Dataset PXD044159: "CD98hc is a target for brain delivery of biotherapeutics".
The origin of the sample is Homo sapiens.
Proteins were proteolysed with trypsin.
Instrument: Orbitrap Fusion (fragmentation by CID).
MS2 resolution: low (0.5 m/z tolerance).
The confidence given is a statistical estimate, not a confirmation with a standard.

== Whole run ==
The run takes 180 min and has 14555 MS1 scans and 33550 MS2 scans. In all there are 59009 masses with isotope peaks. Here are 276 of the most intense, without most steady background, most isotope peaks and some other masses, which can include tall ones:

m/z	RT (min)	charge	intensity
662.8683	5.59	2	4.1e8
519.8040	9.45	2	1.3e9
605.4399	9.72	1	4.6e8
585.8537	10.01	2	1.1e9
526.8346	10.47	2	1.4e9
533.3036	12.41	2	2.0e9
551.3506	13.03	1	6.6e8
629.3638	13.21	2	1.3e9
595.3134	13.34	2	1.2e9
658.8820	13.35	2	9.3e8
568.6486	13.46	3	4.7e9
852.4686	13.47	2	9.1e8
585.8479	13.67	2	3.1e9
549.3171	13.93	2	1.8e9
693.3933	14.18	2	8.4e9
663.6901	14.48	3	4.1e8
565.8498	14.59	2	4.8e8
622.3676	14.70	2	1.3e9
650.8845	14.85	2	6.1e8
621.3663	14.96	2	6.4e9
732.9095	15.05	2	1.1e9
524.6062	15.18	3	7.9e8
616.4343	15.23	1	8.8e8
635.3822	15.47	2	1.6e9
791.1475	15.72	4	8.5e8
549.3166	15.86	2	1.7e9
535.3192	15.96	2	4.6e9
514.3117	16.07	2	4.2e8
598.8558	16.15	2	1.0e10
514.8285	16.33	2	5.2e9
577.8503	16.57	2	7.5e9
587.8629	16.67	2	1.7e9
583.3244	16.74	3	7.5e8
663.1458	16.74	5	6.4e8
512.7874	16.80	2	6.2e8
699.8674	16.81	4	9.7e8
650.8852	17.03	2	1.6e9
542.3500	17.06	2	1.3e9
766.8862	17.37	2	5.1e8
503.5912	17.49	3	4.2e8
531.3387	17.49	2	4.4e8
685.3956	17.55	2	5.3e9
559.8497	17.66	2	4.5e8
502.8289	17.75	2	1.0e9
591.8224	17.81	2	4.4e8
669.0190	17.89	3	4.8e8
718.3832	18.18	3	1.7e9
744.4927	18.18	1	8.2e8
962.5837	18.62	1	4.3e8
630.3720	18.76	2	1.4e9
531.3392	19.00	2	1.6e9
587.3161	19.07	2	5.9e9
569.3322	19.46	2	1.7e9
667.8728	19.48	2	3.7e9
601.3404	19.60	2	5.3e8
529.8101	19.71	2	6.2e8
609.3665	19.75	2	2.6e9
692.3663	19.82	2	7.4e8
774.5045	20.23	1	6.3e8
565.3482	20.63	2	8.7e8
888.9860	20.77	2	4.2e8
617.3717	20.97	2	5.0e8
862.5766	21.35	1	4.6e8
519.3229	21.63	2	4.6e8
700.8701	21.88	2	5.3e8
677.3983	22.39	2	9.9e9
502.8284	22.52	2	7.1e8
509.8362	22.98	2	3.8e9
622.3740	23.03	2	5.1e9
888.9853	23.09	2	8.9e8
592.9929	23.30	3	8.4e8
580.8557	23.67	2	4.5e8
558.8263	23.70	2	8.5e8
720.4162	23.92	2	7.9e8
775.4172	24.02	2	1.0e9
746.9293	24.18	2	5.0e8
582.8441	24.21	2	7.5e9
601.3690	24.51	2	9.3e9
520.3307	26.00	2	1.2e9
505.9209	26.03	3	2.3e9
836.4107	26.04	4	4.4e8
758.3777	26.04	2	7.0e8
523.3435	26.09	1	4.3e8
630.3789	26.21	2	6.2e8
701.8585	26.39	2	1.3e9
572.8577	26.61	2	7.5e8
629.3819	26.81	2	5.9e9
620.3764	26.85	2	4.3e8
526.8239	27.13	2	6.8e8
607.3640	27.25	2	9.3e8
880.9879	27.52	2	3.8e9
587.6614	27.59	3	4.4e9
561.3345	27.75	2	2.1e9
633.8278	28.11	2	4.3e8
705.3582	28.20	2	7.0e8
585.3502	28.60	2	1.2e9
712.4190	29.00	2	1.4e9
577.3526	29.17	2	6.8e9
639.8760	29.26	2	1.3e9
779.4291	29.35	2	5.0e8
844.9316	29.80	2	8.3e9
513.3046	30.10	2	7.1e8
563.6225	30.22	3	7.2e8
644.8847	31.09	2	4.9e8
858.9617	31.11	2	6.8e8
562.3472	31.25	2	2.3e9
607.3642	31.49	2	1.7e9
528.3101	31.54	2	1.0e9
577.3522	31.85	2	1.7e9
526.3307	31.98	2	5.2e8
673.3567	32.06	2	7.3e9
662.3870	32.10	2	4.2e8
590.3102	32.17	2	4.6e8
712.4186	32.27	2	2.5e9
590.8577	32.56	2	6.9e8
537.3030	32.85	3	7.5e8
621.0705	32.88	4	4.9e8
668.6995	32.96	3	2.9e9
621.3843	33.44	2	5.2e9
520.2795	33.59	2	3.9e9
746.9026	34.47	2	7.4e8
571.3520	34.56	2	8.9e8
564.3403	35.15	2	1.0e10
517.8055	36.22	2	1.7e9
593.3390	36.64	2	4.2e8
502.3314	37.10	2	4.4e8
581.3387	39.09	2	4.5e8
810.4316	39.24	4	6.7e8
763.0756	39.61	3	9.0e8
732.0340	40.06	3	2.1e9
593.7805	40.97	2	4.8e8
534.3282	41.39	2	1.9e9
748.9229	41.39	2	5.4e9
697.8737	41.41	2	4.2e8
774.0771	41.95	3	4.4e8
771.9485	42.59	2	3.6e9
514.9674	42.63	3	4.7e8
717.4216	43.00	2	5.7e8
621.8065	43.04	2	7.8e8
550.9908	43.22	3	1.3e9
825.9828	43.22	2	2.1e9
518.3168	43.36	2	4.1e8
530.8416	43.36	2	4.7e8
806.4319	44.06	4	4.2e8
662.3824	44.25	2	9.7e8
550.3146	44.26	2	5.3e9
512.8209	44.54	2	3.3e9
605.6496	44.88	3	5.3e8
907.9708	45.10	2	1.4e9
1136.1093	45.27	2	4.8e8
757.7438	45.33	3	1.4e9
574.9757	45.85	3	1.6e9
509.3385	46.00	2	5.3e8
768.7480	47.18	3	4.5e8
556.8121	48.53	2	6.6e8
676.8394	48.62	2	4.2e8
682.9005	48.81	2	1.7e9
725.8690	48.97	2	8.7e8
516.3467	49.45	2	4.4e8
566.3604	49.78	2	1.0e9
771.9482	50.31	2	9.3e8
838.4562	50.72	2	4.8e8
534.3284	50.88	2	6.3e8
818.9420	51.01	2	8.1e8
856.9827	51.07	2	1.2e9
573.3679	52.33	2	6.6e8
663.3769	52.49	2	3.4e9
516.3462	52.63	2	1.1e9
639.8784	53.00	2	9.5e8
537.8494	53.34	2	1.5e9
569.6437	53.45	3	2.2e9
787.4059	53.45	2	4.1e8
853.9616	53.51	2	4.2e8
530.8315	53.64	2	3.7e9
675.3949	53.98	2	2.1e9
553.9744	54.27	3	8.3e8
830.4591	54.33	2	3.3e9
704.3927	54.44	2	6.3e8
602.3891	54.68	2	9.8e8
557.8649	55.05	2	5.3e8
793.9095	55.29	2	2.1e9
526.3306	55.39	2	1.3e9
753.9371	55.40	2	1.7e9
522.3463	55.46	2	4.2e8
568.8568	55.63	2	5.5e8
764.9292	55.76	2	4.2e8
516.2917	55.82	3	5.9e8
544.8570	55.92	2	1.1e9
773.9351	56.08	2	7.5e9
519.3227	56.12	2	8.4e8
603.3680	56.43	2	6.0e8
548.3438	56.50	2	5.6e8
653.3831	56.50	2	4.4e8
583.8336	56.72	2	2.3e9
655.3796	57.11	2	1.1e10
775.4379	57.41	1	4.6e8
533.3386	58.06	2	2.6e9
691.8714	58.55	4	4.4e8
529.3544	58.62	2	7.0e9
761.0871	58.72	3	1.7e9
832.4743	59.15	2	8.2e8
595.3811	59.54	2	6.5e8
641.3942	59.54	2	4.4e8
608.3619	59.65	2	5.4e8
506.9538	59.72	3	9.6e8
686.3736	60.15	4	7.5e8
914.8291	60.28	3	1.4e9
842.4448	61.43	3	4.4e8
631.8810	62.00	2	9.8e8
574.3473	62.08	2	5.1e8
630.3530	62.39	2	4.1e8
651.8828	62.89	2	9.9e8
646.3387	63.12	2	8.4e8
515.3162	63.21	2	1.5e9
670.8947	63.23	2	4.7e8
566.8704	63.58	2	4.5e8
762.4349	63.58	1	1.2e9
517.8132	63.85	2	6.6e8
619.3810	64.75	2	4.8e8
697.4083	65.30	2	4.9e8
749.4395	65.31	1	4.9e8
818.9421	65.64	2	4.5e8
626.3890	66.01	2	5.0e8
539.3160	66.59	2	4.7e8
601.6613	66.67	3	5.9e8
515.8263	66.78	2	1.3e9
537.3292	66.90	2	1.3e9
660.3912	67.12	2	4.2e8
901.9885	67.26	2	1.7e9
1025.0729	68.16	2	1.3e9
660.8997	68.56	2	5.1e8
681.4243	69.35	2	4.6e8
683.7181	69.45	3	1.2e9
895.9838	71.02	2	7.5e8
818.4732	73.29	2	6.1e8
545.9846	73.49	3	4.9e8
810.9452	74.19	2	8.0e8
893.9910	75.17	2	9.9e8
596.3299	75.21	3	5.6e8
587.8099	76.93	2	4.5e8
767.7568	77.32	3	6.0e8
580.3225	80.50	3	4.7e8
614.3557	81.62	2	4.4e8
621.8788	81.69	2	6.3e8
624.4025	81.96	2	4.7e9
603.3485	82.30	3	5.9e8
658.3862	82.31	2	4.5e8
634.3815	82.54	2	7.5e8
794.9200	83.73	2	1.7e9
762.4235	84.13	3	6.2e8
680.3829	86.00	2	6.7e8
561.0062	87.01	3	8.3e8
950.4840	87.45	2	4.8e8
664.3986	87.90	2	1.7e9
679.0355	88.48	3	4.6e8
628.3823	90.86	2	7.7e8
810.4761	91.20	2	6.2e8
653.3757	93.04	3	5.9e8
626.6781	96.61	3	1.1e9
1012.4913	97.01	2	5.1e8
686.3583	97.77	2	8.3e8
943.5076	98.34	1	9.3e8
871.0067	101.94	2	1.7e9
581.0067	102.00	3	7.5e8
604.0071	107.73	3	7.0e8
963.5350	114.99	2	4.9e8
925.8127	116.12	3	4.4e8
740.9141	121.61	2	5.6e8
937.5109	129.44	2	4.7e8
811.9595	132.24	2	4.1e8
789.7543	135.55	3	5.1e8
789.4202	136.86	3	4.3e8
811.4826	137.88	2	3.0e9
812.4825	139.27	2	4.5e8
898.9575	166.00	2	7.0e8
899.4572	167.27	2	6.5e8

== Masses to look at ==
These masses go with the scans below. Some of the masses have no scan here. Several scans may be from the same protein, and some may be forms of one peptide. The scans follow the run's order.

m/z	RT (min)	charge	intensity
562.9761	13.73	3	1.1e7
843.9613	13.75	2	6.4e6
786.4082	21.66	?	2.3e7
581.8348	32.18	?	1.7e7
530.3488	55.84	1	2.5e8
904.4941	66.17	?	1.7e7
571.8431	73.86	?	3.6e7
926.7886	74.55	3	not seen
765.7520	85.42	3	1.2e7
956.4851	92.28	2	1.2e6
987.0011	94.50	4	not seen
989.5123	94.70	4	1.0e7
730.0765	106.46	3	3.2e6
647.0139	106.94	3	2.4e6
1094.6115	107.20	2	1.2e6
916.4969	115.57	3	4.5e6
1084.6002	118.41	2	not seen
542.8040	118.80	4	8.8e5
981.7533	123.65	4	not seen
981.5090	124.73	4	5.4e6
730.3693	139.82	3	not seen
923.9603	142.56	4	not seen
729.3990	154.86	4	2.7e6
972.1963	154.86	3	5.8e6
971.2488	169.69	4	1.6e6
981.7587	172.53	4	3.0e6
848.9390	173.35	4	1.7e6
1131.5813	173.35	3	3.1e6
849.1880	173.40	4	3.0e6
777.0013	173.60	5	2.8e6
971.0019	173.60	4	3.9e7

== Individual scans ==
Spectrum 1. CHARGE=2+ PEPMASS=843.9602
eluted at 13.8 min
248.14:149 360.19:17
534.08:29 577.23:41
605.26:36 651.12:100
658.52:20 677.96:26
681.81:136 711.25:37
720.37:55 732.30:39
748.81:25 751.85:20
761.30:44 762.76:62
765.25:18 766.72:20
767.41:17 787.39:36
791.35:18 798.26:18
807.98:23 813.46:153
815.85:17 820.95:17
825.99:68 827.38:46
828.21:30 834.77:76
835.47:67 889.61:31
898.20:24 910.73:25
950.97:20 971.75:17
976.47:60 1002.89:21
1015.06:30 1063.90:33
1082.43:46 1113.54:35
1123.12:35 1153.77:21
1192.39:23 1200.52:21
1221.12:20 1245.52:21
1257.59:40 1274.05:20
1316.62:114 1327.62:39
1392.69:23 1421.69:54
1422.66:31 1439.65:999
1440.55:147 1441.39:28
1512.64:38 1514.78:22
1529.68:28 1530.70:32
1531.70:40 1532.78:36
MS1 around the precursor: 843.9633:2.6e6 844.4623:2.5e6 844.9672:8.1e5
Peptide call: [+229.1629]-LSGSHSQGVAYPVR, 99%
Source protein: Basement membrane-specific heparan sulfate proteoglycan core protein (HSPG2, P98160)
Fragment assignments: 534.08 y4 | 605.26 y5 | 711.25 b5 | 761.30 y7 | 976.47 y9 | 1082.43 b9 | 1113.54 y10 | 1200.52 y11 | 1257.59 y12 | 1316.62 b11 | 1327.62 y13-NH3 | 1512.64 b13

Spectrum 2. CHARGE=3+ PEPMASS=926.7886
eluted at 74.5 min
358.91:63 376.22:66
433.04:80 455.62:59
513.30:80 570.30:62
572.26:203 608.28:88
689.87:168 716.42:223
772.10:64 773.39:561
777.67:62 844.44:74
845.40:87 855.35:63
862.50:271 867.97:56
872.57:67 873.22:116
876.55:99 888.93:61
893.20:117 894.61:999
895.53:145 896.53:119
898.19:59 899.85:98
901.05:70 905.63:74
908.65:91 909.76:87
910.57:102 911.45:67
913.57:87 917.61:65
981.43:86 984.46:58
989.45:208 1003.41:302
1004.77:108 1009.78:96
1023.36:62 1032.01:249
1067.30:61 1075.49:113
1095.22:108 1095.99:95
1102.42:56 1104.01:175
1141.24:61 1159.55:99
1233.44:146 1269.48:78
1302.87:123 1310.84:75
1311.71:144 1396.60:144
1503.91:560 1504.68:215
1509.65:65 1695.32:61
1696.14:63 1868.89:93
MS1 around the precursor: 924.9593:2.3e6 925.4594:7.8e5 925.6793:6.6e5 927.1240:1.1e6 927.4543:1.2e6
Peptide call: [+229.1629]-NLDQSC[+57.0215]QGTYIC[+57.0215]QAHGPWGK[+229.1629], 99%
Source protein: Basement membrane-specific heparan sulfate proteoglycan core protein (HSPG2, P98160)
Fragment assignments: 358.91 y4^2 | 376.22 y1 | 572.26 b3 | 689.87 b10-H2O^2 | 716.42 y4 | 773.39 y5 | 899.85 b13^2 | 910.57 y6 | 911.45 y6 iso1 | 981.43 y7 | 1003.41 b15^2 | 1032.01 b16^2 | 1075.49 b7 | 1095.22 y17-H2O^2 | 1104.01 y17^2 | 1233.44 b9 | 1269.48 y9 | 1396.60 b10 | 1509.65 b11 | 1868.89 b14

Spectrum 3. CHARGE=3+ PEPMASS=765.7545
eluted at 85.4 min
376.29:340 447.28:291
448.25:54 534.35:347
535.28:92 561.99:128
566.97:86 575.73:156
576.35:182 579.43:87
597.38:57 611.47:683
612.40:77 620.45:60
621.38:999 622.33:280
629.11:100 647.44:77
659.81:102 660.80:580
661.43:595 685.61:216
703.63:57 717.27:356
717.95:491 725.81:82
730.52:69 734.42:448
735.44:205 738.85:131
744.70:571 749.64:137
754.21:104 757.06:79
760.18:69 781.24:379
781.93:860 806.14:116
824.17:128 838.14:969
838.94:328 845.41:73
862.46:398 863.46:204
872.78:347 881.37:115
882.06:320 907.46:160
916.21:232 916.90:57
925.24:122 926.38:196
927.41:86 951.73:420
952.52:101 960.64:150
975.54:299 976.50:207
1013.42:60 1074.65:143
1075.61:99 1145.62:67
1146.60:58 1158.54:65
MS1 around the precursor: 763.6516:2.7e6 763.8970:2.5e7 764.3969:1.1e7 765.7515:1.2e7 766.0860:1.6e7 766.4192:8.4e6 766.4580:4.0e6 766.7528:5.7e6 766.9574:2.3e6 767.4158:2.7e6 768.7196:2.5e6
Peptide call: [+229.1629]-TYGLM[+15.9949]DSHAVLQISSAK[+229.1629], 99%
Source protein: Basement membrane-specific heparan sulfate proteoglycan core protein (HSPG2, P98160)
Fragment assignments: 376.29 y1 | 447.28 y2 | 448.25 y2 iso1 | 534.35 y3 | 535.28 y3 iso1 | 566.97 b8-H2O^2 | 575.73 b8^2 | 611.47 b9^2 | 621.38 y4 | 622.33 y4 iso1 | 660.80 b10^2 | 685.61 y11^2 | 717.27 b11^2 | 734.42 y5 | 735.44 y5 iso1 | 781.24 b12^2 | 838.14 b13^2 | 845.41 y6-NH3 | 862.46 y6 | 863.46 y6 iso1 | 881.37 b14^2 | 925.24 b15^2 | 926.38 b6 | 927.41 b6 iso1 | 960.64 b16^2 | 975.54 y7 | 976.50 y7 iso1 | 1013.42 b7 | 1074.65 y8 | 1075.61 y8 iso1 | 1145.62 y9 | 1146.60 y9 iso1

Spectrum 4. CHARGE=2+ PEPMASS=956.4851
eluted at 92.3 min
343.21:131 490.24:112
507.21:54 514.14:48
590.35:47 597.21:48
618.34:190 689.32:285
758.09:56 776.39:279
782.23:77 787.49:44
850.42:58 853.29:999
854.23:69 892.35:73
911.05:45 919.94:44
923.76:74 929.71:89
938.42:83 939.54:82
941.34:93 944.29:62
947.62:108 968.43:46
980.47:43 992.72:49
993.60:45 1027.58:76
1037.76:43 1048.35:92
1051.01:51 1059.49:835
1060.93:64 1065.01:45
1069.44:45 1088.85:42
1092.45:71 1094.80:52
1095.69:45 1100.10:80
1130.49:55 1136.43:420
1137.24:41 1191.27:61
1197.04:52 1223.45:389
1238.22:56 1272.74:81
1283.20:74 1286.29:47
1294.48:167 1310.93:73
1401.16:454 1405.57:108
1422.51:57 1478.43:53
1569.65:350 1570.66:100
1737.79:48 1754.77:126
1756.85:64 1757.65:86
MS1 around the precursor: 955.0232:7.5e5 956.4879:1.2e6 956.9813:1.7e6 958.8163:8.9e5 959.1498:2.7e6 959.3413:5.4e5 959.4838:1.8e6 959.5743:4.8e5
Peptide call: [+229.1629]-IFQASPADAGQYVC[+57.0215]R, 99%
Source protein: Basement membrane-specific heparan sulfate proteoglycan core protein (HSPG2, P98160)
Fragment assignments: 343.21 b1 | 490.24 b2 | 590.35 a3 | 597.21 y4 | 618.34 b3 | 689.32 b4 | 776.39 b5 | 782.23 y6 | 853.29 y7 | 854.23 y7 iso1 | 947.62 precursor-H2O^2 | 968.43 y8 | 1059.49 b8 | 1130.49 b9 | 1136.43 y10 | 1137.24 y10 iso1 | 1223.45 y11 | 1294.48 y12 | 1405.57 y13-NH3 | 1422.51 y13 | 1569.65 y14 | 1570.66 y14 iso1 | 1737.79 b14

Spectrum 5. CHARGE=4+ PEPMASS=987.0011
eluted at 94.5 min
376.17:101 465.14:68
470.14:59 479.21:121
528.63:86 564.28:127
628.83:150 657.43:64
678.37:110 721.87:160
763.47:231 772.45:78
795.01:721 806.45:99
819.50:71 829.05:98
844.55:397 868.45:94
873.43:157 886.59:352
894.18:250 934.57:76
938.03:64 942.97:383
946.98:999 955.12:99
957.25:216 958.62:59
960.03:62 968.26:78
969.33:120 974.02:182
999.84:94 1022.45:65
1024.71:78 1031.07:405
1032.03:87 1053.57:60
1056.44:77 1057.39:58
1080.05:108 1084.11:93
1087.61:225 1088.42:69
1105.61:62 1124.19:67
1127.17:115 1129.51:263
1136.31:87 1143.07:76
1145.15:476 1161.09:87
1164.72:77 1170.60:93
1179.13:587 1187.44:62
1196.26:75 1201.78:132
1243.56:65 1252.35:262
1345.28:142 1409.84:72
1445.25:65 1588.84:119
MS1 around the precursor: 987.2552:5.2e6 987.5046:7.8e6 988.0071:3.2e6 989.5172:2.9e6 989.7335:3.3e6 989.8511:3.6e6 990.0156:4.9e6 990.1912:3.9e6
Peptide call: [+229.1629]-IESSSSHVAEGETLDLNC[+57.0215]VVPGQAHAQVTWHK[+229.1629], 90%
Source protein: Basement membrane-specific heparan sulfate proteoglycan core protein (HSPG2, P98160)
Fragment assignments: 376.17 y1 | 479.21 b7^2 | 528.63 b8^2 | 564.28 b9^2 | 628.83 b10^2 | 657.43 b11^2 | 721.87 b12^2 | 772.45 b13^2 | 795.01 y12^2 | 829.05 b14^2 or y20-H2O^3 | 844.55 y13^2 | 886.59 b15^2 | 894.18 y14^2 | 942.97 b16^2 | 957.25 b7 | 974.02 y15^2 | 999.84 b17^2 | 1031.07 y16^2 | 1056.44 b8 | 1057.39 b8 iso1 | 1080.05 b18^2 | 1087.61 y17^2 | 1127.17 b9 | 1129.51 b19^2 or y29^3 | 1145.15 y18^2 | 1179.13 b20^2 | 1201.78 y19^2 or y31^3 | 1252.35 y20^2 | 1345.28 y22^2 | 1409.84 y23^2 | 1445.25 y24^2 | 1588.84 y12

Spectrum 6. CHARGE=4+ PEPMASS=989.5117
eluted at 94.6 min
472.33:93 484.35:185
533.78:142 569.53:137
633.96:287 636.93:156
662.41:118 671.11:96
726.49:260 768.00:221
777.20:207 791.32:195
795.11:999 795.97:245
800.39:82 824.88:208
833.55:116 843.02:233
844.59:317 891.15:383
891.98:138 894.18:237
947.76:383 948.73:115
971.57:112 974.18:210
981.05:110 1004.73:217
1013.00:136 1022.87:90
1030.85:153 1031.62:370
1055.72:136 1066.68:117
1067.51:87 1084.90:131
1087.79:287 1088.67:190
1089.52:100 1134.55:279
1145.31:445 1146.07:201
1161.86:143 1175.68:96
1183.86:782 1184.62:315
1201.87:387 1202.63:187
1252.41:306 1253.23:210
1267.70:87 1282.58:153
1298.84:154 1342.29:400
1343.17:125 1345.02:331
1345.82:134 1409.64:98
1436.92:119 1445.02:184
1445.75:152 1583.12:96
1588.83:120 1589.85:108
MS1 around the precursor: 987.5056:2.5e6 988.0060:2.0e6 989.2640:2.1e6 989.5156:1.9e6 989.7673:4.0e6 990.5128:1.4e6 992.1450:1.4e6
Peptide call: [+229.1629]-IEPSSSHVAEGQTLDLN[+0.9840]C[+57.0215]VVPGQAHAQVTWHK[+229.1629], 65% / [+229.1629]-IEPSSSHVAEGQTLDLNC[+57.0215]VVPGQAHAQVTWHK[+229.1629] with an M+1 precursor, 15% / [+229.1629]-IEPSSSHVAEGQ[+0.9840]TLDLNC[+57.0215]VVPGQAHAQVTWHK[+229.1629], 10%
Source protein: Basement membrane-specific heparan sulfate proteoglycan core protein (HSPG2, P98160)
Fragment assignments for the leading candidate: 472.33 b2 | 484.35 b7^2 | 533.78 b8^2 | 569.53 b9^2 or b3 | 633.96 b10^2 | 662.41 b11^2 | 726.49 b12^2 | 777.20 b13^2 | 795.11 y12^2 | 800.39 y4 | 833.55 b14^2 | 844.59 y13^2 | 891.15 b15^2 | 894.18 y14^2 | 947.76 b16^2 | 974.18 y15^2 | 1031.62 y16^2 | 1066.68 b8 | 1067.51 b8 iso1 | 1084.90 b18^2 | 1134.55 b19^2 | 1145.31 y18^2 | 1183.86 b20^2 | 1201.87 y19^2 | 1252.41 y20^2 or b22-H2O^2 | 1345.02 y22^2 | 1409.64 y23^2 | 1588.83 y12 | 1589.85 y12 iso1

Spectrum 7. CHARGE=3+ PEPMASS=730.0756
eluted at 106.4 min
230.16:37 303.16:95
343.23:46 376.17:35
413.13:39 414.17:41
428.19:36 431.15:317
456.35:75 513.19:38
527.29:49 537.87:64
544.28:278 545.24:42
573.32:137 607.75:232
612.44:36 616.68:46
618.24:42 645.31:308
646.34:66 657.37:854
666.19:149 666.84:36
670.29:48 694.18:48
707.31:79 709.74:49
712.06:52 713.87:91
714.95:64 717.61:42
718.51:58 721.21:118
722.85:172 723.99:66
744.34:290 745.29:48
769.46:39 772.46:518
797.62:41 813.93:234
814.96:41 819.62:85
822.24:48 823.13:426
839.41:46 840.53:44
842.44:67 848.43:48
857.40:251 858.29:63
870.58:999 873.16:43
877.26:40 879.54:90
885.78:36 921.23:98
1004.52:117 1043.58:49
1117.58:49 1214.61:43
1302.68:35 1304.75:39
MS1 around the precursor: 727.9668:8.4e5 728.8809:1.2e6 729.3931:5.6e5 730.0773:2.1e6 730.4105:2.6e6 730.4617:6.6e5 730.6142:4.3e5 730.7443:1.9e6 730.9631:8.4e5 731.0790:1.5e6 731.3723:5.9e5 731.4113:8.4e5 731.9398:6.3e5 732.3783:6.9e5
Peptide call: [+229.1629]-VVGSSGTQEASVLVTIQQR, 90%
Source protein: Basement membrane-specific heparan sulfate proteoglycan core protein (HSPG2, P98160)
Fragment assignments: 303.16 y2 | 413.13 y3-H2O | 414.17 y3-NH3 | 428.19 b2 | 431.15 y3 | 527.29 y4-NH3 | 537.87 b9^2 | 544.28 y4 | 545.24 y4 iso1 | 573.32 b10^2 | 607.75 b11-H2O^2 | 645.31 y5 | 646.34 y5 iso1 | 657.37 b12-H2O^2 | 666.19 b12^2 | 713.87 b13-H2O^2 | 722.85 b13^2 | 744.34 y6 | 745.29 y6 iso1 | 772.46 b14^2 | 813.93 b15-H2O^2 | 823.13 b15^2 | 839.41 y7-H2O | 857.40 y7 | 858.29 y7 iso1 | 870.58 b16-H2O^2 | 879.54 b16^2 | 1043.58 y9 | 1214.61 b11-H2O

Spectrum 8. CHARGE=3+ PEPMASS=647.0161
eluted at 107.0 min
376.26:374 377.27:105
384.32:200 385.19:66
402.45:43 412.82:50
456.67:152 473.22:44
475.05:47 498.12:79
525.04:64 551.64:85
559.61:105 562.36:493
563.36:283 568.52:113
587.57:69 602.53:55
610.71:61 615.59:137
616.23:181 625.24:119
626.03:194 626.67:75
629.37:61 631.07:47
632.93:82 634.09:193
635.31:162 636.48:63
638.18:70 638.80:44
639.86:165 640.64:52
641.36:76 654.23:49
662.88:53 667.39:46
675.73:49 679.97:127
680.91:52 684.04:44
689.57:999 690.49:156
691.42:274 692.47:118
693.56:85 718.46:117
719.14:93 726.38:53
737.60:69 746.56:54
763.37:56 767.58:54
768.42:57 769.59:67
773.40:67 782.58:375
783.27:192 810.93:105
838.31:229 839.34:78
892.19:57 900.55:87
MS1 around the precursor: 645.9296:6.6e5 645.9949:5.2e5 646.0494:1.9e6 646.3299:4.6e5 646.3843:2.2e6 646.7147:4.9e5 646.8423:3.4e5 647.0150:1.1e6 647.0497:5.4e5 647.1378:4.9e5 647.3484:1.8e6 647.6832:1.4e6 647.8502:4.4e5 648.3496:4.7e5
Peptide call: C[+57.0215]LIHDGAAPISLEWK[+229.1629], 98%
Source protein: Basement membrane-specific heparan sulfate proteoglycan core protein (HSPG2, P98160)
Fragment assignments: 376.26 y1 | 377.27 y1 iso1 | 384.32 b7^2 | 551.64 y7^2 | 562.36 y2 | 568.52 b11^2 | 625.24 b12^2 | 689.57 b13^2 | 691.42 y3 | 692.47 y3 iso1 | 782.58 b14^2 | 838.31 b8 | 839.34 b8 iso1

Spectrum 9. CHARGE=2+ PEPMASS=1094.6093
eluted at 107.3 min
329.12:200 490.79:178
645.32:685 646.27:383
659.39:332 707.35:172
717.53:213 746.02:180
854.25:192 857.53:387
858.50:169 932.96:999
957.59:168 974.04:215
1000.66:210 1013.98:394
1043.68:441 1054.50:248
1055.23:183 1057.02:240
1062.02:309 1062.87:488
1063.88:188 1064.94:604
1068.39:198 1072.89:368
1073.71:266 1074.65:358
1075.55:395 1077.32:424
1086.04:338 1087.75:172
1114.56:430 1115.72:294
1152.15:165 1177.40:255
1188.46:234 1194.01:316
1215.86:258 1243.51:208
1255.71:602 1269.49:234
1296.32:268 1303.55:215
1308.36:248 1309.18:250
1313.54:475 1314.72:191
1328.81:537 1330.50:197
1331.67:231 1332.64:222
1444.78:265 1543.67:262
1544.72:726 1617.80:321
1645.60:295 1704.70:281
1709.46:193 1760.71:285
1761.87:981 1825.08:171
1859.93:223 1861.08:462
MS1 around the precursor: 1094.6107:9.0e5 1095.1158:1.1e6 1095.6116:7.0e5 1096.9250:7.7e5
The same neutral mass as scan 7, at another charge. The peaks in common include that scan's y5, y7 and y9.
Peptide call: [+229.1629]-VVGSSGTQEASVLVTIQQR, 99%
Source protein: Basement membrane-specific heparan sulfate proteoglycan core protein (HSPG2, P98160)
Fragment assignments: 329.12 b1 | 645.32 y5 | 646.27 y5 iso1 | 659.39 b5 | 857.53 y7 | 858.50 y7 iso1 | 1043.68 y9 | 1074.65 b9 | 1086.04 precursor-H2O^2 | 1114.56 y10 | 1115.72 y10 iso1 | 1243.51 y11 | 1331.67 b12 | 1332.64 b12 iso1 | 1444.78 b13 | 1543.67 b14 | 1760.71 y17 | 1859.93 y18

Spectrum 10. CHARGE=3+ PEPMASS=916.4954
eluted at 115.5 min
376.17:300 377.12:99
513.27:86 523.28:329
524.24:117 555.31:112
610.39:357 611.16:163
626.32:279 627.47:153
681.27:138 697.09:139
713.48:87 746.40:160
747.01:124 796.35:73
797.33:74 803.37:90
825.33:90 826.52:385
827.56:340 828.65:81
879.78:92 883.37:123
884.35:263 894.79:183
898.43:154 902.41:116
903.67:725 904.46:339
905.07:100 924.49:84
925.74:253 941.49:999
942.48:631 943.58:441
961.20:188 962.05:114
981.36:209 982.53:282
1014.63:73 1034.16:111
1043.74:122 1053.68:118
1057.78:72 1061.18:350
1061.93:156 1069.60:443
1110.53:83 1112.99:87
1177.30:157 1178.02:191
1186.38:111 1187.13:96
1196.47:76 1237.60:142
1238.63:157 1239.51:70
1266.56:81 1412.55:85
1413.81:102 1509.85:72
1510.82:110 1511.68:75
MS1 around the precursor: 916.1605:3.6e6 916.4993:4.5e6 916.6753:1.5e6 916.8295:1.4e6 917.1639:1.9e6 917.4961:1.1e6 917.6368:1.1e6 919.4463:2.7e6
Peptide call: [+229.1629]-SPVISIDPPSSTVQQGQDASFK[+229.1629] with an M+1 precursor, 45% / [+229.1629]-SPVISIDPPSSTVQQGQ[+0.9840]DASFK[+229.1629], 30% / [+229.1629]-SPVISIDPPSSTVQQ[+0.9840]GQDASFK[+229.1629], 10%
Source protein: Basement membrane-specific heparan sulfate proteoglycan core protein (HSPG2, P98160)
Fragment assignments for the leading candidate: 376.17 y1 | 377.12 y1 iso1 | 513.27 b3 | 523.28 y2 | 524.24 y2 iso1 | 555.31 y8^2 | 610.39 y3 | 626.32 b4 | 681.27 y4 | 713.48 b5 | 746.40 b13-H2O^2 | 796.35 y5 | 797.33 y13-H2O^2 | 826.52 b6 | 883.37 b15^2 | 903.67 y15^2 | 924.49 y6 | 941.49 b7 | 942.48 b7 iso1 | 961.20 y16^2 | 981.36 y7 | 1061.18 y18^2 | 1112.99 b20^2 | 1186.38 b21^2 | 1237.60 y9 | 1509.85 b13

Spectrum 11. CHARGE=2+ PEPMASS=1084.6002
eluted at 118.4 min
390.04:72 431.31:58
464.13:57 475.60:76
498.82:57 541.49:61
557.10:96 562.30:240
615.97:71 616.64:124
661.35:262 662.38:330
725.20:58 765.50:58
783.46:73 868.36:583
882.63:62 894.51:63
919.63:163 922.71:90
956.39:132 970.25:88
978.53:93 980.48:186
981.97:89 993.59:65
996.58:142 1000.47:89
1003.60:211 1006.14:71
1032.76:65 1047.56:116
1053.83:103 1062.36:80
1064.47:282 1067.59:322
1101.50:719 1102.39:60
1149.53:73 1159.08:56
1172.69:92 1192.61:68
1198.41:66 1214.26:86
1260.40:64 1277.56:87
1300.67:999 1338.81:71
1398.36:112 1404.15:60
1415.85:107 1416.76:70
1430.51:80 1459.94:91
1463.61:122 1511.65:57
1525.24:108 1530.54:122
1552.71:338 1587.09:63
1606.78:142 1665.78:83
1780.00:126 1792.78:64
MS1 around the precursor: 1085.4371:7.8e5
Relative to scan 8, this peptide measures about 229.16 Da heavier. Recurring here: scan 8's y2. Moved by the same mass, divided by the ion's charge: that scan's b7^2 to 498.82, b8 to 1067.59.
Peptide call: [+229.1629]-C[+57.0215]LIHDGAAPISLEWK[+229.1629], 99%
Source protein: Basement membrane-specific heparan sulfate proteoglycan core protein (HSPG2, P98160)
Fragment assignments: 390.04 b1 | 498.82 b7^2 | 562.30 y2 | 725.20 a4 | 868.36 b5 | 978.53 b7-H2O | 996.58 b7 | 1067.59 b8 | 1101.50 y7 | 1102.39 y7 iso1 | 1172.69 y8 | 1277.56 b10 | 1300.67 y10 | 1415.85 y11 | 1416.76 y11 iso1 | 1552.71 y12 | 1606.78 b13 | 1665.78 y13 | 1792.78 b14

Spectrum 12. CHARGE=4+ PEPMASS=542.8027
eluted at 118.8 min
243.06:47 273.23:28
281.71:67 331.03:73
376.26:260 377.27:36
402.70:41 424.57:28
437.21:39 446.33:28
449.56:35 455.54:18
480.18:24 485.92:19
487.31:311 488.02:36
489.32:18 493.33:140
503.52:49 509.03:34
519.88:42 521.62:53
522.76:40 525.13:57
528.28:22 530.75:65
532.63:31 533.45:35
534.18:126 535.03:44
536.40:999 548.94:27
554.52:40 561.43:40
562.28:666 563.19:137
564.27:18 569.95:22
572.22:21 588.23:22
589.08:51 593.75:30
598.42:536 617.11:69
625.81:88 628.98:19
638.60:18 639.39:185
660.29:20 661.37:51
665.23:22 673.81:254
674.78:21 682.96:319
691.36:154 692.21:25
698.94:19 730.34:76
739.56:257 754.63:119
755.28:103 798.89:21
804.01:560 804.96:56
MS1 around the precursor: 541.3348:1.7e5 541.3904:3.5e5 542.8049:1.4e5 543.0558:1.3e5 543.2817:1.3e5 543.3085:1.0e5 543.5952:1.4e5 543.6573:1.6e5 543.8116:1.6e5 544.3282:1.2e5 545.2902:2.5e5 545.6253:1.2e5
Against scan 8, the neutral mass is about 229.16 Da heavier. The peaks in common include that scan's y1, y2 and y3. Moved by the same mass, divided by the ion's charge: that scan's b11^2 to 682.96, b12^2 to 739.56, b13^2 to 804.01.
Peptide call: [+229.1629]-C[+57.0215]LIHDGAAPISLEWK[+229.1629], 99%
Source protein: Basement membrane-specific heparan sulfate proteoglycan core protein (HSPG2, P98160)
Fragment assignments: 376.26 y1 | 534.18 b8^2 | 562.28 y2 | 563.19 y2 iso1 | 639.39 b10^2 | 673.81 b11-H2O^2 | 682.96 b11^2 | 691.36 y3 | 692.21 y3 iso1 | 739.56 b12^2 | 804.01 b13^2

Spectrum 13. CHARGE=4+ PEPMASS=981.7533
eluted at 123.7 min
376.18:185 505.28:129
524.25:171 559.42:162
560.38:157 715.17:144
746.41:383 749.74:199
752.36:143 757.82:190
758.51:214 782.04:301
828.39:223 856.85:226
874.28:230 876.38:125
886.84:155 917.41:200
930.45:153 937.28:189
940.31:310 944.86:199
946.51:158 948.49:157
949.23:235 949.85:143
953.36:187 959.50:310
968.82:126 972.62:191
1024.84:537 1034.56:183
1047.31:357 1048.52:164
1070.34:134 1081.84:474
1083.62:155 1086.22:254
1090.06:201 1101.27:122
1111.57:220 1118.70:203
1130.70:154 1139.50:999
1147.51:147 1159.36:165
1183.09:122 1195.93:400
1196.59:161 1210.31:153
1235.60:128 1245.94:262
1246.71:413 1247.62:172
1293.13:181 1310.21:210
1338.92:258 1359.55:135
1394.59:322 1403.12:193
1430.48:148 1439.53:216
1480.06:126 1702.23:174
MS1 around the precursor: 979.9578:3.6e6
Peptide call: [+229.1629]-IESSSSQVAEGQTLDLN[+0.9840]C[+57.0215]LVAGQAHAQVTWHK[+229.1629], 45% / [+229.1629]-IESSSSQVAEGQTLDLNC[+57.0215]LVAGQAHAQVTWHK[+229.1629] with an M+1 precursor, 15% / [+229.1629]-IESSSSQVAEGQ[+0.9840]TLDLNC[+57.0215]LVAGQAHAQVTWHK[+229.1629], 10%
Source protein: Basement membrane-specific heparan sulfate proteoglycan core protein (HSPG2, P98160), if the peptide is right
Fragment assignments for the leading candidate: 376.18 y1 | 559.42 b3 | 746.41 y11^2 | 782.04 y12^2 | 874.28 y21^3 | 930.45 b7-H2O or y23-H2O^3 | 948.49 b7 | 1047.31 b8 | 1081.84 y17^2 | 1118.70 b9 | 1130.70 y18-H2O^2 | 1139.50 y18^2 | 1195.93 y19^2 | 1235.60 y8 | 1245.94 b22^2 | 1246.71 y20^2 | 1439.53 y24^2

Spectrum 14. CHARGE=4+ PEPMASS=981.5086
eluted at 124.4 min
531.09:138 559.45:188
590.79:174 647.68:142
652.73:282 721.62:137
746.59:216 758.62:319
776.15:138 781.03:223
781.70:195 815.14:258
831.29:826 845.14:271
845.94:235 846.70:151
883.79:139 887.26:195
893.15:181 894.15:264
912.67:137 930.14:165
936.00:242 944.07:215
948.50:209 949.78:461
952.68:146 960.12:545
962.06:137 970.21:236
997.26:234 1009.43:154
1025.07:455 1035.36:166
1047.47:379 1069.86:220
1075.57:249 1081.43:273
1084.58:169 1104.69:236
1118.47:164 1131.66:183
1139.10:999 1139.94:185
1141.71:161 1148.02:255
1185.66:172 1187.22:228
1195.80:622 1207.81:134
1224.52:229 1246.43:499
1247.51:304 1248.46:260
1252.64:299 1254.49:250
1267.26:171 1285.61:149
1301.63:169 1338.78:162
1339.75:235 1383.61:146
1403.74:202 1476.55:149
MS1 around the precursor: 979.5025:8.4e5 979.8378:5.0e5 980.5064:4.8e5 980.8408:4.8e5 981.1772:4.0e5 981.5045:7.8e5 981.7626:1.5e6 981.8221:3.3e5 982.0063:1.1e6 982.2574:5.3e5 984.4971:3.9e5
Peptide call: [+229.1629]-IESSSSQVAEGQTLDLNC[+57.0215]LVAGQAHAQVTWHK[+229.1629], 90%
Source protein: Basement membrane-specific heparan sulfate proteoglycan core protein (HSPG2, P98160)
Fragment assignments: 559.45 b3 | 721.62 y17^3 | 746.59 y11^2 | 831.29 y20^3 | 936.00 y23^3 | 948.50 b7 | 1025.07 y16^2 | 1035.36 y26^3 | 1047.47 b8 | 1118.47 b9 | 1131.66 b19^2 | 1139.10 y18^2 | 1195.80 y19^2 | 1207.81 b21-H2O^2 | 1246.43 y20^2 | 1338.78 y22^2

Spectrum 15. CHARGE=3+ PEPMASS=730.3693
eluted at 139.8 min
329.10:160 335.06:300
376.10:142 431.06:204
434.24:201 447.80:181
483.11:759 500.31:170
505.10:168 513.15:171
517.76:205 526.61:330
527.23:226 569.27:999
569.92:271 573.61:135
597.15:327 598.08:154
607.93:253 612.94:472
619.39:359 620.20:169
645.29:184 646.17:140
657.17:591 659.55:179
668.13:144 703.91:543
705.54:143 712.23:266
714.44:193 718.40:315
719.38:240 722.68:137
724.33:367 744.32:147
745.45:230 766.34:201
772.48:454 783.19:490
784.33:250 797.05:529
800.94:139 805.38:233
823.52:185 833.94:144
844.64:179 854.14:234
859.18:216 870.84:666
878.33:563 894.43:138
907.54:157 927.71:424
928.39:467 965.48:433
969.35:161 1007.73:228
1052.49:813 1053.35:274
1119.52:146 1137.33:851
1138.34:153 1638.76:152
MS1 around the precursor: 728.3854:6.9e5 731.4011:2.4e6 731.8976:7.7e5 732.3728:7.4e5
Peptide call: [+229.1629]-LYIFQASPADAGQ[+0.9840]YVC[+57.0215]R, 95%
Source protein: Basement membrane-specific heparan sulfate proteoglycan core protein (HSPG2, P98160)
Fragment assignments: 335.06 y2 | 434.24 y3 | 447.80 b5^2 | 569.27 y10^2 | 597.15 y4 | 598.08 y4 iso1 | 612.94 y11^2 | 619.39 b3 | 620.20 b3 iso1 | 668.13 b10^2 | 703.91 b11^2 | 712.23 y13^2 | 724.33 precursor-H2O^3 | 766.34 b4 | 783.19 y6 | 784.33 y6 iso1 | 797.05 b13^2 | 854.14 y7 | 878.33 b14^2 | 894.43 b5 | 928.39 b15^2 | 965.48 b6 | 969.35 y8 | 1052.49 b7 | 1053.35 b7 iso1 | 1137.33 y10 | 1138.34 y10 iso1

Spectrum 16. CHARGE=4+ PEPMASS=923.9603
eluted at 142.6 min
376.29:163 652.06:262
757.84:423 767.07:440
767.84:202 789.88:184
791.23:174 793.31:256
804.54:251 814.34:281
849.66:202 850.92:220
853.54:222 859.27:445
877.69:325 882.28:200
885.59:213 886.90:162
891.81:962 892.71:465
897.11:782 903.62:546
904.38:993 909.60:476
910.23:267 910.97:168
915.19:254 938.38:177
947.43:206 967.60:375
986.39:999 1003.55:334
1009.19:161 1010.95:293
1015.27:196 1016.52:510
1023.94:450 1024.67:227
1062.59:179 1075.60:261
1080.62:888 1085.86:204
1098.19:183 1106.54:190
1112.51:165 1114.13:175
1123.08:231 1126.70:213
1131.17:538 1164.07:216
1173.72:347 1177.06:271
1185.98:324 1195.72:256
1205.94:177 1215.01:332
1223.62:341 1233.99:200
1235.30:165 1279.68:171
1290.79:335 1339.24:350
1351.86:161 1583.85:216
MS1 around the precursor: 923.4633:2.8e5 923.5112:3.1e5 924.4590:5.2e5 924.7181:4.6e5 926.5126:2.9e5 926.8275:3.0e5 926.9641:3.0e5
Peptide call: [+229.1629]-IESSSPSVTEGQTLDLNC[+57.0215]VVAGSAHAQVTWYR with an M+1 precursor, 25%
Source protein: Basement membrane-specific heparan sulfate proteoglycan core protein (HSPG2, P98160), if the peptide is right
Fragment assignments: 859.27 y23^3 | 910.23 y16^2 | 1016.52 b8 | 1023.94 y18^2 | 1080.62 y19^2 | 1131.17 y20^2 | 1173.72 b20^2 | 1223.62 y22^2

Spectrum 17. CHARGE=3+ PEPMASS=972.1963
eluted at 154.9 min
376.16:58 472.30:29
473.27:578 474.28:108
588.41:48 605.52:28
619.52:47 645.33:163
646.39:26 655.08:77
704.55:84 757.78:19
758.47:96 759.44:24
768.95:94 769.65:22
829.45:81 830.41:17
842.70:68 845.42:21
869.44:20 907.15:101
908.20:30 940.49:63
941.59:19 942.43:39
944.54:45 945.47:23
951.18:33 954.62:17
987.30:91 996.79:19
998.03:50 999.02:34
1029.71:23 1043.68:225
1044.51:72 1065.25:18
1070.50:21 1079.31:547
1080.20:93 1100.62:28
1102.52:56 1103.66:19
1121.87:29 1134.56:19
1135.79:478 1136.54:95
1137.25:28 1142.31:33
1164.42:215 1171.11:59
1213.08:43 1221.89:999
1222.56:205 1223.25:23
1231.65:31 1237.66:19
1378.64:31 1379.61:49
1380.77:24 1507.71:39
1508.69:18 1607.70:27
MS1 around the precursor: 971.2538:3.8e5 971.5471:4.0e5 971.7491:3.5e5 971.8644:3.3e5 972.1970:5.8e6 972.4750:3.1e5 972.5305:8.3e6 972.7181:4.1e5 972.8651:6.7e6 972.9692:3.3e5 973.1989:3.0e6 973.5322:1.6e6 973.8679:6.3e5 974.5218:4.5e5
Peptide call: [+229.1629]-TSVQTVVVGHAVEFEC[+57.0215]LALGDPK[+229.1629], 99%
Source protein: Basement membrane-specific heparan sulfate proteoglycan core protein (HSPG2, P98160)
Fragment assignments: 376.16 y1 | 473.27 y2 | 474.28 y2 iso1 | 588.41 y3 | 645.33 y4 or b4 | 655.08 b11^2 | 704.55 b12^2 | 758.47 y5 | 759.44 y5 iso1 | 768.95 b13^2 | 829.45 y6 | 830.41 y6 iso1 | 842.70 b14^2 | 845.42 b6 | 907.15 b15^2 | 942.43 y7 | 944.54 b7 | 945.47 b7 iso1 | 987.30 b16^2 | 1043.68 b17^2 or b8 | 1079.31 b18^2 | 1100.62 b9 | 1102.52 y8 | 1103.66 y8 iso1 | 1135.79 y19^2 or b19^2 | 1164.42 b20^2 | 1221.89 b21^2 | 1231.65 y9 | 1237.66 b10 | 1378.64 y10 | 1507.71 y11 | 1508.69 y11 iso1

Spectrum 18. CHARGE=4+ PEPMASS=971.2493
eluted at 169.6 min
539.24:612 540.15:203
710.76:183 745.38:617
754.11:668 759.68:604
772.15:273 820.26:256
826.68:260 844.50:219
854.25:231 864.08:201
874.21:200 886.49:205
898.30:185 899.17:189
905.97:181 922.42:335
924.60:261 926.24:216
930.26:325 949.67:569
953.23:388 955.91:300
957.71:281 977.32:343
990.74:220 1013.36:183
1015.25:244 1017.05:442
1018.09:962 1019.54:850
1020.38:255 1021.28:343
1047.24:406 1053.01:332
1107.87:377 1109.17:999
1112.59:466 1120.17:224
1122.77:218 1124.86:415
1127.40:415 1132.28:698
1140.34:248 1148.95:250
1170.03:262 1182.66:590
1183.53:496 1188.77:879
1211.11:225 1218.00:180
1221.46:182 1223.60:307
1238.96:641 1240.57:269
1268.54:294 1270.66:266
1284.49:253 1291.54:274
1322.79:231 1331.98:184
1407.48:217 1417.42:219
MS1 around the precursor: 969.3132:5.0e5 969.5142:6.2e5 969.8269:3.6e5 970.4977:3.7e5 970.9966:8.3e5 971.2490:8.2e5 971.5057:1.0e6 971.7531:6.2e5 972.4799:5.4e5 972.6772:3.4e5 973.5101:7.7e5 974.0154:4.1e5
Peptide call: [+229.1629]-IESSSSTVAEGQTLDLSC[+57.0215]VVAGQAHAQVTWYK[+229.1629] with an M+1 precursor, 60% / [+229.1629]-IESSSSTVAEGQTLDLSC[+57.0215]VVAGQ[+0.9840]AHAQVTWYK[+229.1629], 20%
Deamidation and a 13C precursor both add about 1 Da.
Source protein: Basement membrane-specific heparan sulfate proteoglycan core protein (HSPG2, P98160)
Fragment assignments for the leading candidate: 539.24 y2 | 540.15 y2 iso1 | 820.26 b6 or y20-H2O^3 | 844.50 y13^2 | 924.60 b16^2 | 1021.28 y26^3 | 1122.77 y18-H2O^2 | 1124.86 y7 | 1182.66 b21^2 | 1211.11 b22^2 | 1238.96 y20^2

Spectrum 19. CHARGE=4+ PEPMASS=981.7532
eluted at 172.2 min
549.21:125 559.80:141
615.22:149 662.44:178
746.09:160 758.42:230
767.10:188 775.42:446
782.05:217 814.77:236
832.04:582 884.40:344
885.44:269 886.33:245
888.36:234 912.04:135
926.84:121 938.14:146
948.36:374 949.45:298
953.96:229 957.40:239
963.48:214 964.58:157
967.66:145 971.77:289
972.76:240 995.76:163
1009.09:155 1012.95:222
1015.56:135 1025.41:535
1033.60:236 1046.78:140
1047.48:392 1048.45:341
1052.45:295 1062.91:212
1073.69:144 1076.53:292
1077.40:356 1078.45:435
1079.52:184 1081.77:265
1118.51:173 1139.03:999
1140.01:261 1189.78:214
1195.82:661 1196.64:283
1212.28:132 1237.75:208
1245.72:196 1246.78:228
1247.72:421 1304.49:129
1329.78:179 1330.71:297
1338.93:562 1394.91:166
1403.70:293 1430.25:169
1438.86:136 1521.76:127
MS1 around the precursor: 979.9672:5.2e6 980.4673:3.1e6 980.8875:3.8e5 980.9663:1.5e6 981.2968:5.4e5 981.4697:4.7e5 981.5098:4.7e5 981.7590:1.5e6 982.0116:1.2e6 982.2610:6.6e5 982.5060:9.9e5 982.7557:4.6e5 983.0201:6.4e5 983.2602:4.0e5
Compared with scan 14, this peptide measures about 0.98 Da heavier. Recurring here: that scan's b7, b8, b9, y16^2, y19^2, y20^2 and y22^2.
Peptide call: [+229.1629]-IESSSSQVAEGQTLDLN[+0.9840]C[+57.0215]LVAGQAHAQVTWHK[+229.1629], 50% / [+229.1629]-IESSSSQVAEGQTLDLNC[+57.0215]LVAGQ[+0.9840]AHAQVTWHK[+229.1629], 10% / [+229.1629]-IESSSSQVAEGQTLDLNC[+57.0215]LVAGQAHAQ[+0.9840]VTWHK[+229.1629], 10% / [+229.1629]-IESSSSQVAEGQ[+0.9840]TLDLNC[+57.0215]LVAGQAHAQVTWHK[+229.1629], 5%
Localization is not certain.
Source protein: Basement membrane-specific heparan sulfate proteoglycan core protein (HSPG2, P98160), if the peptide is right
Fragment assignments for the leading candidate: 782.05 y12^2 | 938.14 b16^2 | 948.36 b7 | 995.76 b17^2 | 1025.41 y16^2 | 1047.48 b8 | 1118.51 b9 | 1195.82 y19^2 | 1245.72 b22^2 | 1246.78 y20^2 | 1247.72 b10 | 1304.49 b11 | 1338.93 y22^2 | 1403.70 y23^2

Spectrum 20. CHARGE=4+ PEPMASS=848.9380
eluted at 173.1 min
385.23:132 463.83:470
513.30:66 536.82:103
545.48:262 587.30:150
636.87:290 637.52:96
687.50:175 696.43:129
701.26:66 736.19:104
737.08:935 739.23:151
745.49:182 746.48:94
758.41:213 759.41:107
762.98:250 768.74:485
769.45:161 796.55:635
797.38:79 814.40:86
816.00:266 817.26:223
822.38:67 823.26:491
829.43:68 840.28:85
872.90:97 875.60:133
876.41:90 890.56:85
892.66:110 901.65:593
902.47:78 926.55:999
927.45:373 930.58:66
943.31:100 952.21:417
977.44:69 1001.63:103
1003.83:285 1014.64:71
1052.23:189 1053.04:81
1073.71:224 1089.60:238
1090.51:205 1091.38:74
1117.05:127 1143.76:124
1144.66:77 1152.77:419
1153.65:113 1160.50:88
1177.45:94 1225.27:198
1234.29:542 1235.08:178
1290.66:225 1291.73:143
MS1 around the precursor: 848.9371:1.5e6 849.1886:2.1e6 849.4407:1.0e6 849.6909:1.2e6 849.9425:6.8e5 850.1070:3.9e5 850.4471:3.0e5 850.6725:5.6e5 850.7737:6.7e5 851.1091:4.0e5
Peptide call: [+229.1629]-ASNGMEASITVTVTGTQGANLAYPAGSTQPIR, 99%
Source protein: Basement membrane-specific heparan sulfate proteoglycan core protein (HSPG2, P98160)
Fragment assignments: 385.23 y3 | 463.83 y9^2 | 513.30 y4 | 545.48 y10^2 | 637.52 y12^2 | 701.26 y6 | 758.41 y7 | 759.41 y7 iso1 | 796.55 b14^2 | 822.38 y16^2 | 829.43 y8 | 872.90 y17^2 | 875.60 b16^2 | 890.56 b7 | 892.66 y18-H2O^2 | 901.65 y18^2 | 926.55 y9 | 927.45 y9 iso1 | 930.58 b17-H2O^2 | 952.21 y19^2 | 977.44 b8 | 1001.63 y20^2 | 1003.83 b19^2 | 1052.23 y21^2 | 1089.60 y10 | 1117.05 b21^2 | 1152.77 b22^2 | 1160.50 y11 | 1225.27 b23-H2O^2 | 1234.29 b23^2 | 1290.66 b11 | 1291.73 b11 iso1

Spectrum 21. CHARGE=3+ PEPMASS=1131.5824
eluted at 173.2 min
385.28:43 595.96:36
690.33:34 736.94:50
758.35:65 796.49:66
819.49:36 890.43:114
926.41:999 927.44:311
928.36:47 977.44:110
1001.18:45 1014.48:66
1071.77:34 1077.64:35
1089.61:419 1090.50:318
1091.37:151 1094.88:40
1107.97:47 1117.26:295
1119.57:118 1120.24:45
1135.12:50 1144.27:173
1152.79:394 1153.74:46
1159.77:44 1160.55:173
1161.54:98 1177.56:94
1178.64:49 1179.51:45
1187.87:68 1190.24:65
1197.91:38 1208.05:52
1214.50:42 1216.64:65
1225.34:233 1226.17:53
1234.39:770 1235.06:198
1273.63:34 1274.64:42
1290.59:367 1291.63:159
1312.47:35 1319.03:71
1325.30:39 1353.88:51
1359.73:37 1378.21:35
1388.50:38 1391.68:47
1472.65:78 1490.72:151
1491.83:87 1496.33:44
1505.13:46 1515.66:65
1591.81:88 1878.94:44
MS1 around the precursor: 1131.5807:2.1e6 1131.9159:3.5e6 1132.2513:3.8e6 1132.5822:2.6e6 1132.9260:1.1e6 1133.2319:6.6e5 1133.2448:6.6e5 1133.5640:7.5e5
Same neutral mass as scan 20, in a different charge state and at about the same time. The peaks in common include that scan's b21^2, b22^2, b23^2, y3, y7, y9, y10 and y11.
Peptide call: [+229.1629]-ASNGMEASITVTVTGTQGANLAYPAGSTQPIR, 99%
Source protein: Basement membrane-specific heparan sulfate proteoglycan core protein (HSPG2, P98160)
Fragment assignments: 385.28 y3 | 690.33 b5 | 758.35 y7 | 819.49 b6 | 890.43 b7 | 926.41 y9 | 927.44 y9 iso1 | 977.44 b8 | 1089.61 y10 | 1117.26 b21^2 | 1152.79 b22^2 | 1160.55 y11 | 1161.54 y11 iso1 | 1225.34 b23-H2O^2 | 1234.39 b23^2 | 1290.59 b11 | 1291.63 b11 iso1 | 1391.68 b12 | 1472.65 b13-H2O | 1490.72 b13 | 1491.83 b13 iso1 | 1515.66 y15 | 1591.81 b14

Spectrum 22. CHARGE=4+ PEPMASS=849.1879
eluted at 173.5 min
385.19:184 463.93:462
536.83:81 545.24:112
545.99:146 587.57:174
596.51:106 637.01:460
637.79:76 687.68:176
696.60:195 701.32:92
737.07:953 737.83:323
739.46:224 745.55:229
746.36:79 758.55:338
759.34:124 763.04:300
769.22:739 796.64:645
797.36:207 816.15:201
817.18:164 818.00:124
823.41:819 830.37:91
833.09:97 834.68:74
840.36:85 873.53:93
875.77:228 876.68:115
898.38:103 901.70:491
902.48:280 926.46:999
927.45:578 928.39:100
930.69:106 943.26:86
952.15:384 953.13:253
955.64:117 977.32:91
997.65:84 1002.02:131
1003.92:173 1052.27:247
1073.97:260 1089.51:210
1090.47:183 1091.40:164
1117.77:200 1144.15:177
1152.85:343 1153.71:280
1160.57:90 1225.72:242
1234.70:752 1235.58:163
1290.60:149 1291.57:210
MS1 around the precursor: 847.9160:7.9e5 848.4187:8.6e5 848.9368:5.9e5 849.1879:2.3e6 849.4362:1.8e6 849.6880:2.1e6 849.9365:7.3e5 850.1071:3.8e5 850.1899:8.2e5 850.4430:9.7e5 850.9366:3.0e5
Peptide call: [+229.1629]-ASN[+0.9840]GMEASITVTVTGTQGANLAYPAGSTQPIR, 40% / [+229.1629]-ASNGMEASITVTVTGTQGANLAYPAGSTQPIR with an M+1 precursor, 20% / [+229.1629]-ASNGMEASITVTVTGTQ[+0.9840]GANLAYPAGSTQPIR, 15% / [+229.1629]-ASNGMEASITVTVTGTQGAN[+0.9840]LAYPAGSTQPIR, 10%
Source protein: Basement membrane-specific heparan sulfate proteoglycan core protein (HSPG2, P98160)
Fragment assignments for the leading candidate: 385.19 y3 | 463.93 y9^2 | 701.32 y6 | 758.55 y7 or y15^2 | 875.77 b16^2 | 901.70 y18^2 | 926.46 y9 | 927.45 y9 iso1 | 952.15 y19^2 | 1002.02 y20^2 | 1003.92 b19^2 | 1052.27 y21^2 or b20-H2O^2 | 1089.51 y10 | 1090.47 y10 iso1 | 1117.77 b21^2 | 1160.57 y11 | 1225.72 b23-H2O^2 | 1234.70 b23^2 | 1291.57 b11

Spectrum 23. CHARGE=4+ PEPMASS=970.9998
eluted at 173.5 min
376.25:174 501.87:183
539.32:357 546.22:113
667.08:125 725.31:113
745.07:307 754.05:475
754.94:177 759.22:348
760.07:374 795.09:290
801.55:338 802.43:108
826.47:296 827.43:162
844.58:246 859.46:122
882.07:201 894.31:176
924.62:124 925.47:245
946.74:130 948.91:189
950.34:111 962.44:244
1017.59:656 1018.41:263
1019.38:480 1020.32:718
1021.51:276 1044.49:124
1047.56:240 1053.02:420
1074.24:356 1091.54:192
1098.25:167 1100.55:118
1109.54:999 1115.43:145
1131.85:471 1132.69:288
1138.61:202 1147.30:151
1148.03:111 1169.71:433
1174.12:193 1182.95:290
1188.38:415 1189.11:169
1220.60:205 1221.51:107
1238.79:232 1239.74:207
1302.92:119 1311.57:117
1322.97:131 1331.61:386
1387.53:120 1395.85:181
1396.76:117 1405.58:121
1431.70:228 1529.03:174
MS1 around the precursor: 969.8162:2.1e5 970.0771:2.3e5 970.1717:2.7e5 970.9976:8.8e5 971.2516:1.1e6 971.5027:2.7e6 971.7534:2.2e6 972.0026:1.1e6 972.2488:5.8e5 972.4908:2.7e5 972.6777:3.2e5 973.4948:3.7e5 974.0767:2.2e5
Peptide call: [+229.1629]-IESSSSTVAEGQTLDLSC[+57.0215]VVAGQAHAQVTWYK[+229.1629], 99%
Source protein: Basement membrane-specific heparan sulfate proteoglycan core protein (HSPG2, P98160)
Fragment assignments: 376.25 y1 | 539.32 y2 | 667.08 y9^2 | 725.31 y3 | 795.09 y12^2 | 826.47 y4 | 827.43 y4 iso1 | 844.58 y13^2 | 924.62 b16^2 | 925.47 y5 | 1017.59 y16^2 | 1020.32 b8 | 1021.51 b8 iso1 | 1074.24 y17^2 | 1091.54 b9 | 1131.85 y18^2 | 1147.30 b20^2 | 1182.95 b21^2 | 1188.38 y19^2 | 1220.60 b10 | 1221.51 b10 iso1 | 1238.79 y20^2 | 1302.92 y21^2 | 1331.61 y22^2 | 1395.85 y23^2 | 1405.58 b12 | 1431.70 y24^2

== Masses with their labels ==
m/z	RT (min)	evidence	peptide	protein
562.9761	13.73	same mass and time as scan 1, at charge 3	[+229.1629]-LSGSHSQGVAYPVR	HSPG2
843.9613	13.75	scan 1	[+229.1629]-LSGSHSQGVAYPVR	HSPG2
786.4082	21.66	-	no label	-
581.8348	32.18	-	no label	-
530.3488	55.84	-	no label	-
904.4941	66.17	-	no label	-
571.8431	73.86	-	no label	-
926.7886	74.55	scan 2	[+229.1629]-NLDQSC[+57.0215]QGTYIC[+57.0215]QAHGPWGK[+229.1629]	HSPG2
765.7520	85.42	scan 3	[+229.1629]-TYGLM[+15.9949]DSHAVLQISSAK[+229.1629]	HSPG2
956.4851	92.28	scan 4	[+229.1629]-IFQASPADAGQYVC[+57.0215]R	HSPG2
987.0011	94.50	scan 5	[+229.1629]-IESSSSHVAEGETLDLNC[+57.0215]VVPGQAHAQVTWHK[+229.1629]	HSPG2
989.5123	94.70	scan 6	[+229.1629]-IEPSSSHVAEGQTLDLN[+0.9840]C[+57.0215]VVPGQAHAQVTWHK[+229.1629] (modification uncertain)	HSPG2
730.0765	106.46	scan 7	[+229.1629]-VVGSSGTQEASVLVTIQQR	HSPG2
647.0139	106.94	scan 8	C[+57.0215]LIHDGAAPISLEWK[+229.1629]	HSPG2
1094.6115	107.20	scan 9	[+229.1629]-VVGSSGTQEASVLVTIQQR	HSPG2
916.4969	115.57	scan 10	[+229.1629]-SPVISIDPPSSTVQQGQDASFK[+229.1629] with an M+1 precursor (modification uncertain)	HSPG2
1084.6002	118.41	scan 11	[+229.1629]-C[+57.0215]LIHDGAAPISLEWK[+229.1629]	HSPG2
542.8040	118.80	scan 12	[+229.1629]-C[+57.0215]LIHDGAAPISLEWK[+229.1629]	HSPG2
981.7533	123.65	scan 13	[+229.1629]-IESSSSQVAEGQTLDLN[+0.9840]C[+57.0215]LVAGQAHAQVTWHK[+229.1629] (only a guess)	HSPG2, if the peptide is right
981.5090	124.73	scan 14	[+229.1629]-IESSSSQVAEGQTLDLNC[+57.0215]LVAGQAHAQVTWHK[+229.1629]	HSPG2
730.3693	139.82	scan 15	[+229.1629]-LYIFQASPADAGQ[+0.9840]YVC[+57.0215]R	HSPG2
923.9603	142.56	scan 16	[+229.1629]-IESSSPSVTEGQTLDLNC[+57.0215]VVAGSAHAQVTWYR with an M+1 precursor (only a guess)	HSPG2, if the peptide is right
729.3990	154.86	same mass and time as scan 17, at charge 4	[+229.1629]-TSVQTVVVGHAVEFEC[+57.0215]LALGDPK[+229.1629]	HSPG2
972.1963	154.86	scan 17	[+229.1629]-TSVQTVVVGHAVEFEC[+57.0215]LALGDPK[+229.1629]	HSPG2
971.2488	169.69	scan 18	[+229.1629]-IESSSSTVAEGQTLDLSC[+57.0215]VVAGQAHAQVTWYK[+229.1629] with an M+1 precursor (uncertain)	HSPG2
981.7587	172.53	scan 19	[+229.1629]-IESSSSQVAEGQTLDLN[+0.9840]C[+57.0215]LVAGQAHAQVTWHK[+229.1629] (uncertain)	HSPG2, if the peptide is right
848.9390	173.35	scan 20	[+229.1629]-ASNGMEASITVTVTGTQGANLAYPAGSTQPIR	HSPG2
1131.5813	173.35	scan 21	[+229.1629]-ASNGMEASITVTVTGTQGANLAYPAGSTQPIR	HSPG2
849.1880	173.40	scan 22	[+229.1629]-ASN[+0.9840]GMEASITVTVTGTQGANLAYPAGSTQPIR (modification uncertain)	HSPG2
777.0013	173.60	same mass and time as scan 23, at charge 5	[+229.1629]-IESSSSTVAEGQTLDLSC[+57.0215]VVAGQAHAQVTWYK[+229.1629]	HSPG2
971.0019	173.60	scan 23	[+229.1629]-IESSSSTVAEGQTLDLSC[+57.0215]VVAGQAHAQVTWYK[+229.1629]	HSPG2

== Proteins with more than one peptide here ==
- Scans 1, 2, 3, 4, 5, 6, 7, 8, 9, 10, 11, 12, 14, 15, 17, 18, 20, 21, 22 and 23: 14 peptides of Basement membrane-specific heparan sulfate proteoglycan core protein (HSPG2, P98160). These scans cover residues 2156-2187, 2249-2280, 2296-2344, 2441-2472, 2505-2537, 2731-2762, 3021-3057, 3160-3176, 3455-3474 and 3495-3517 of its 4391 residues. Scans 13, 16 and 19 may belong here too.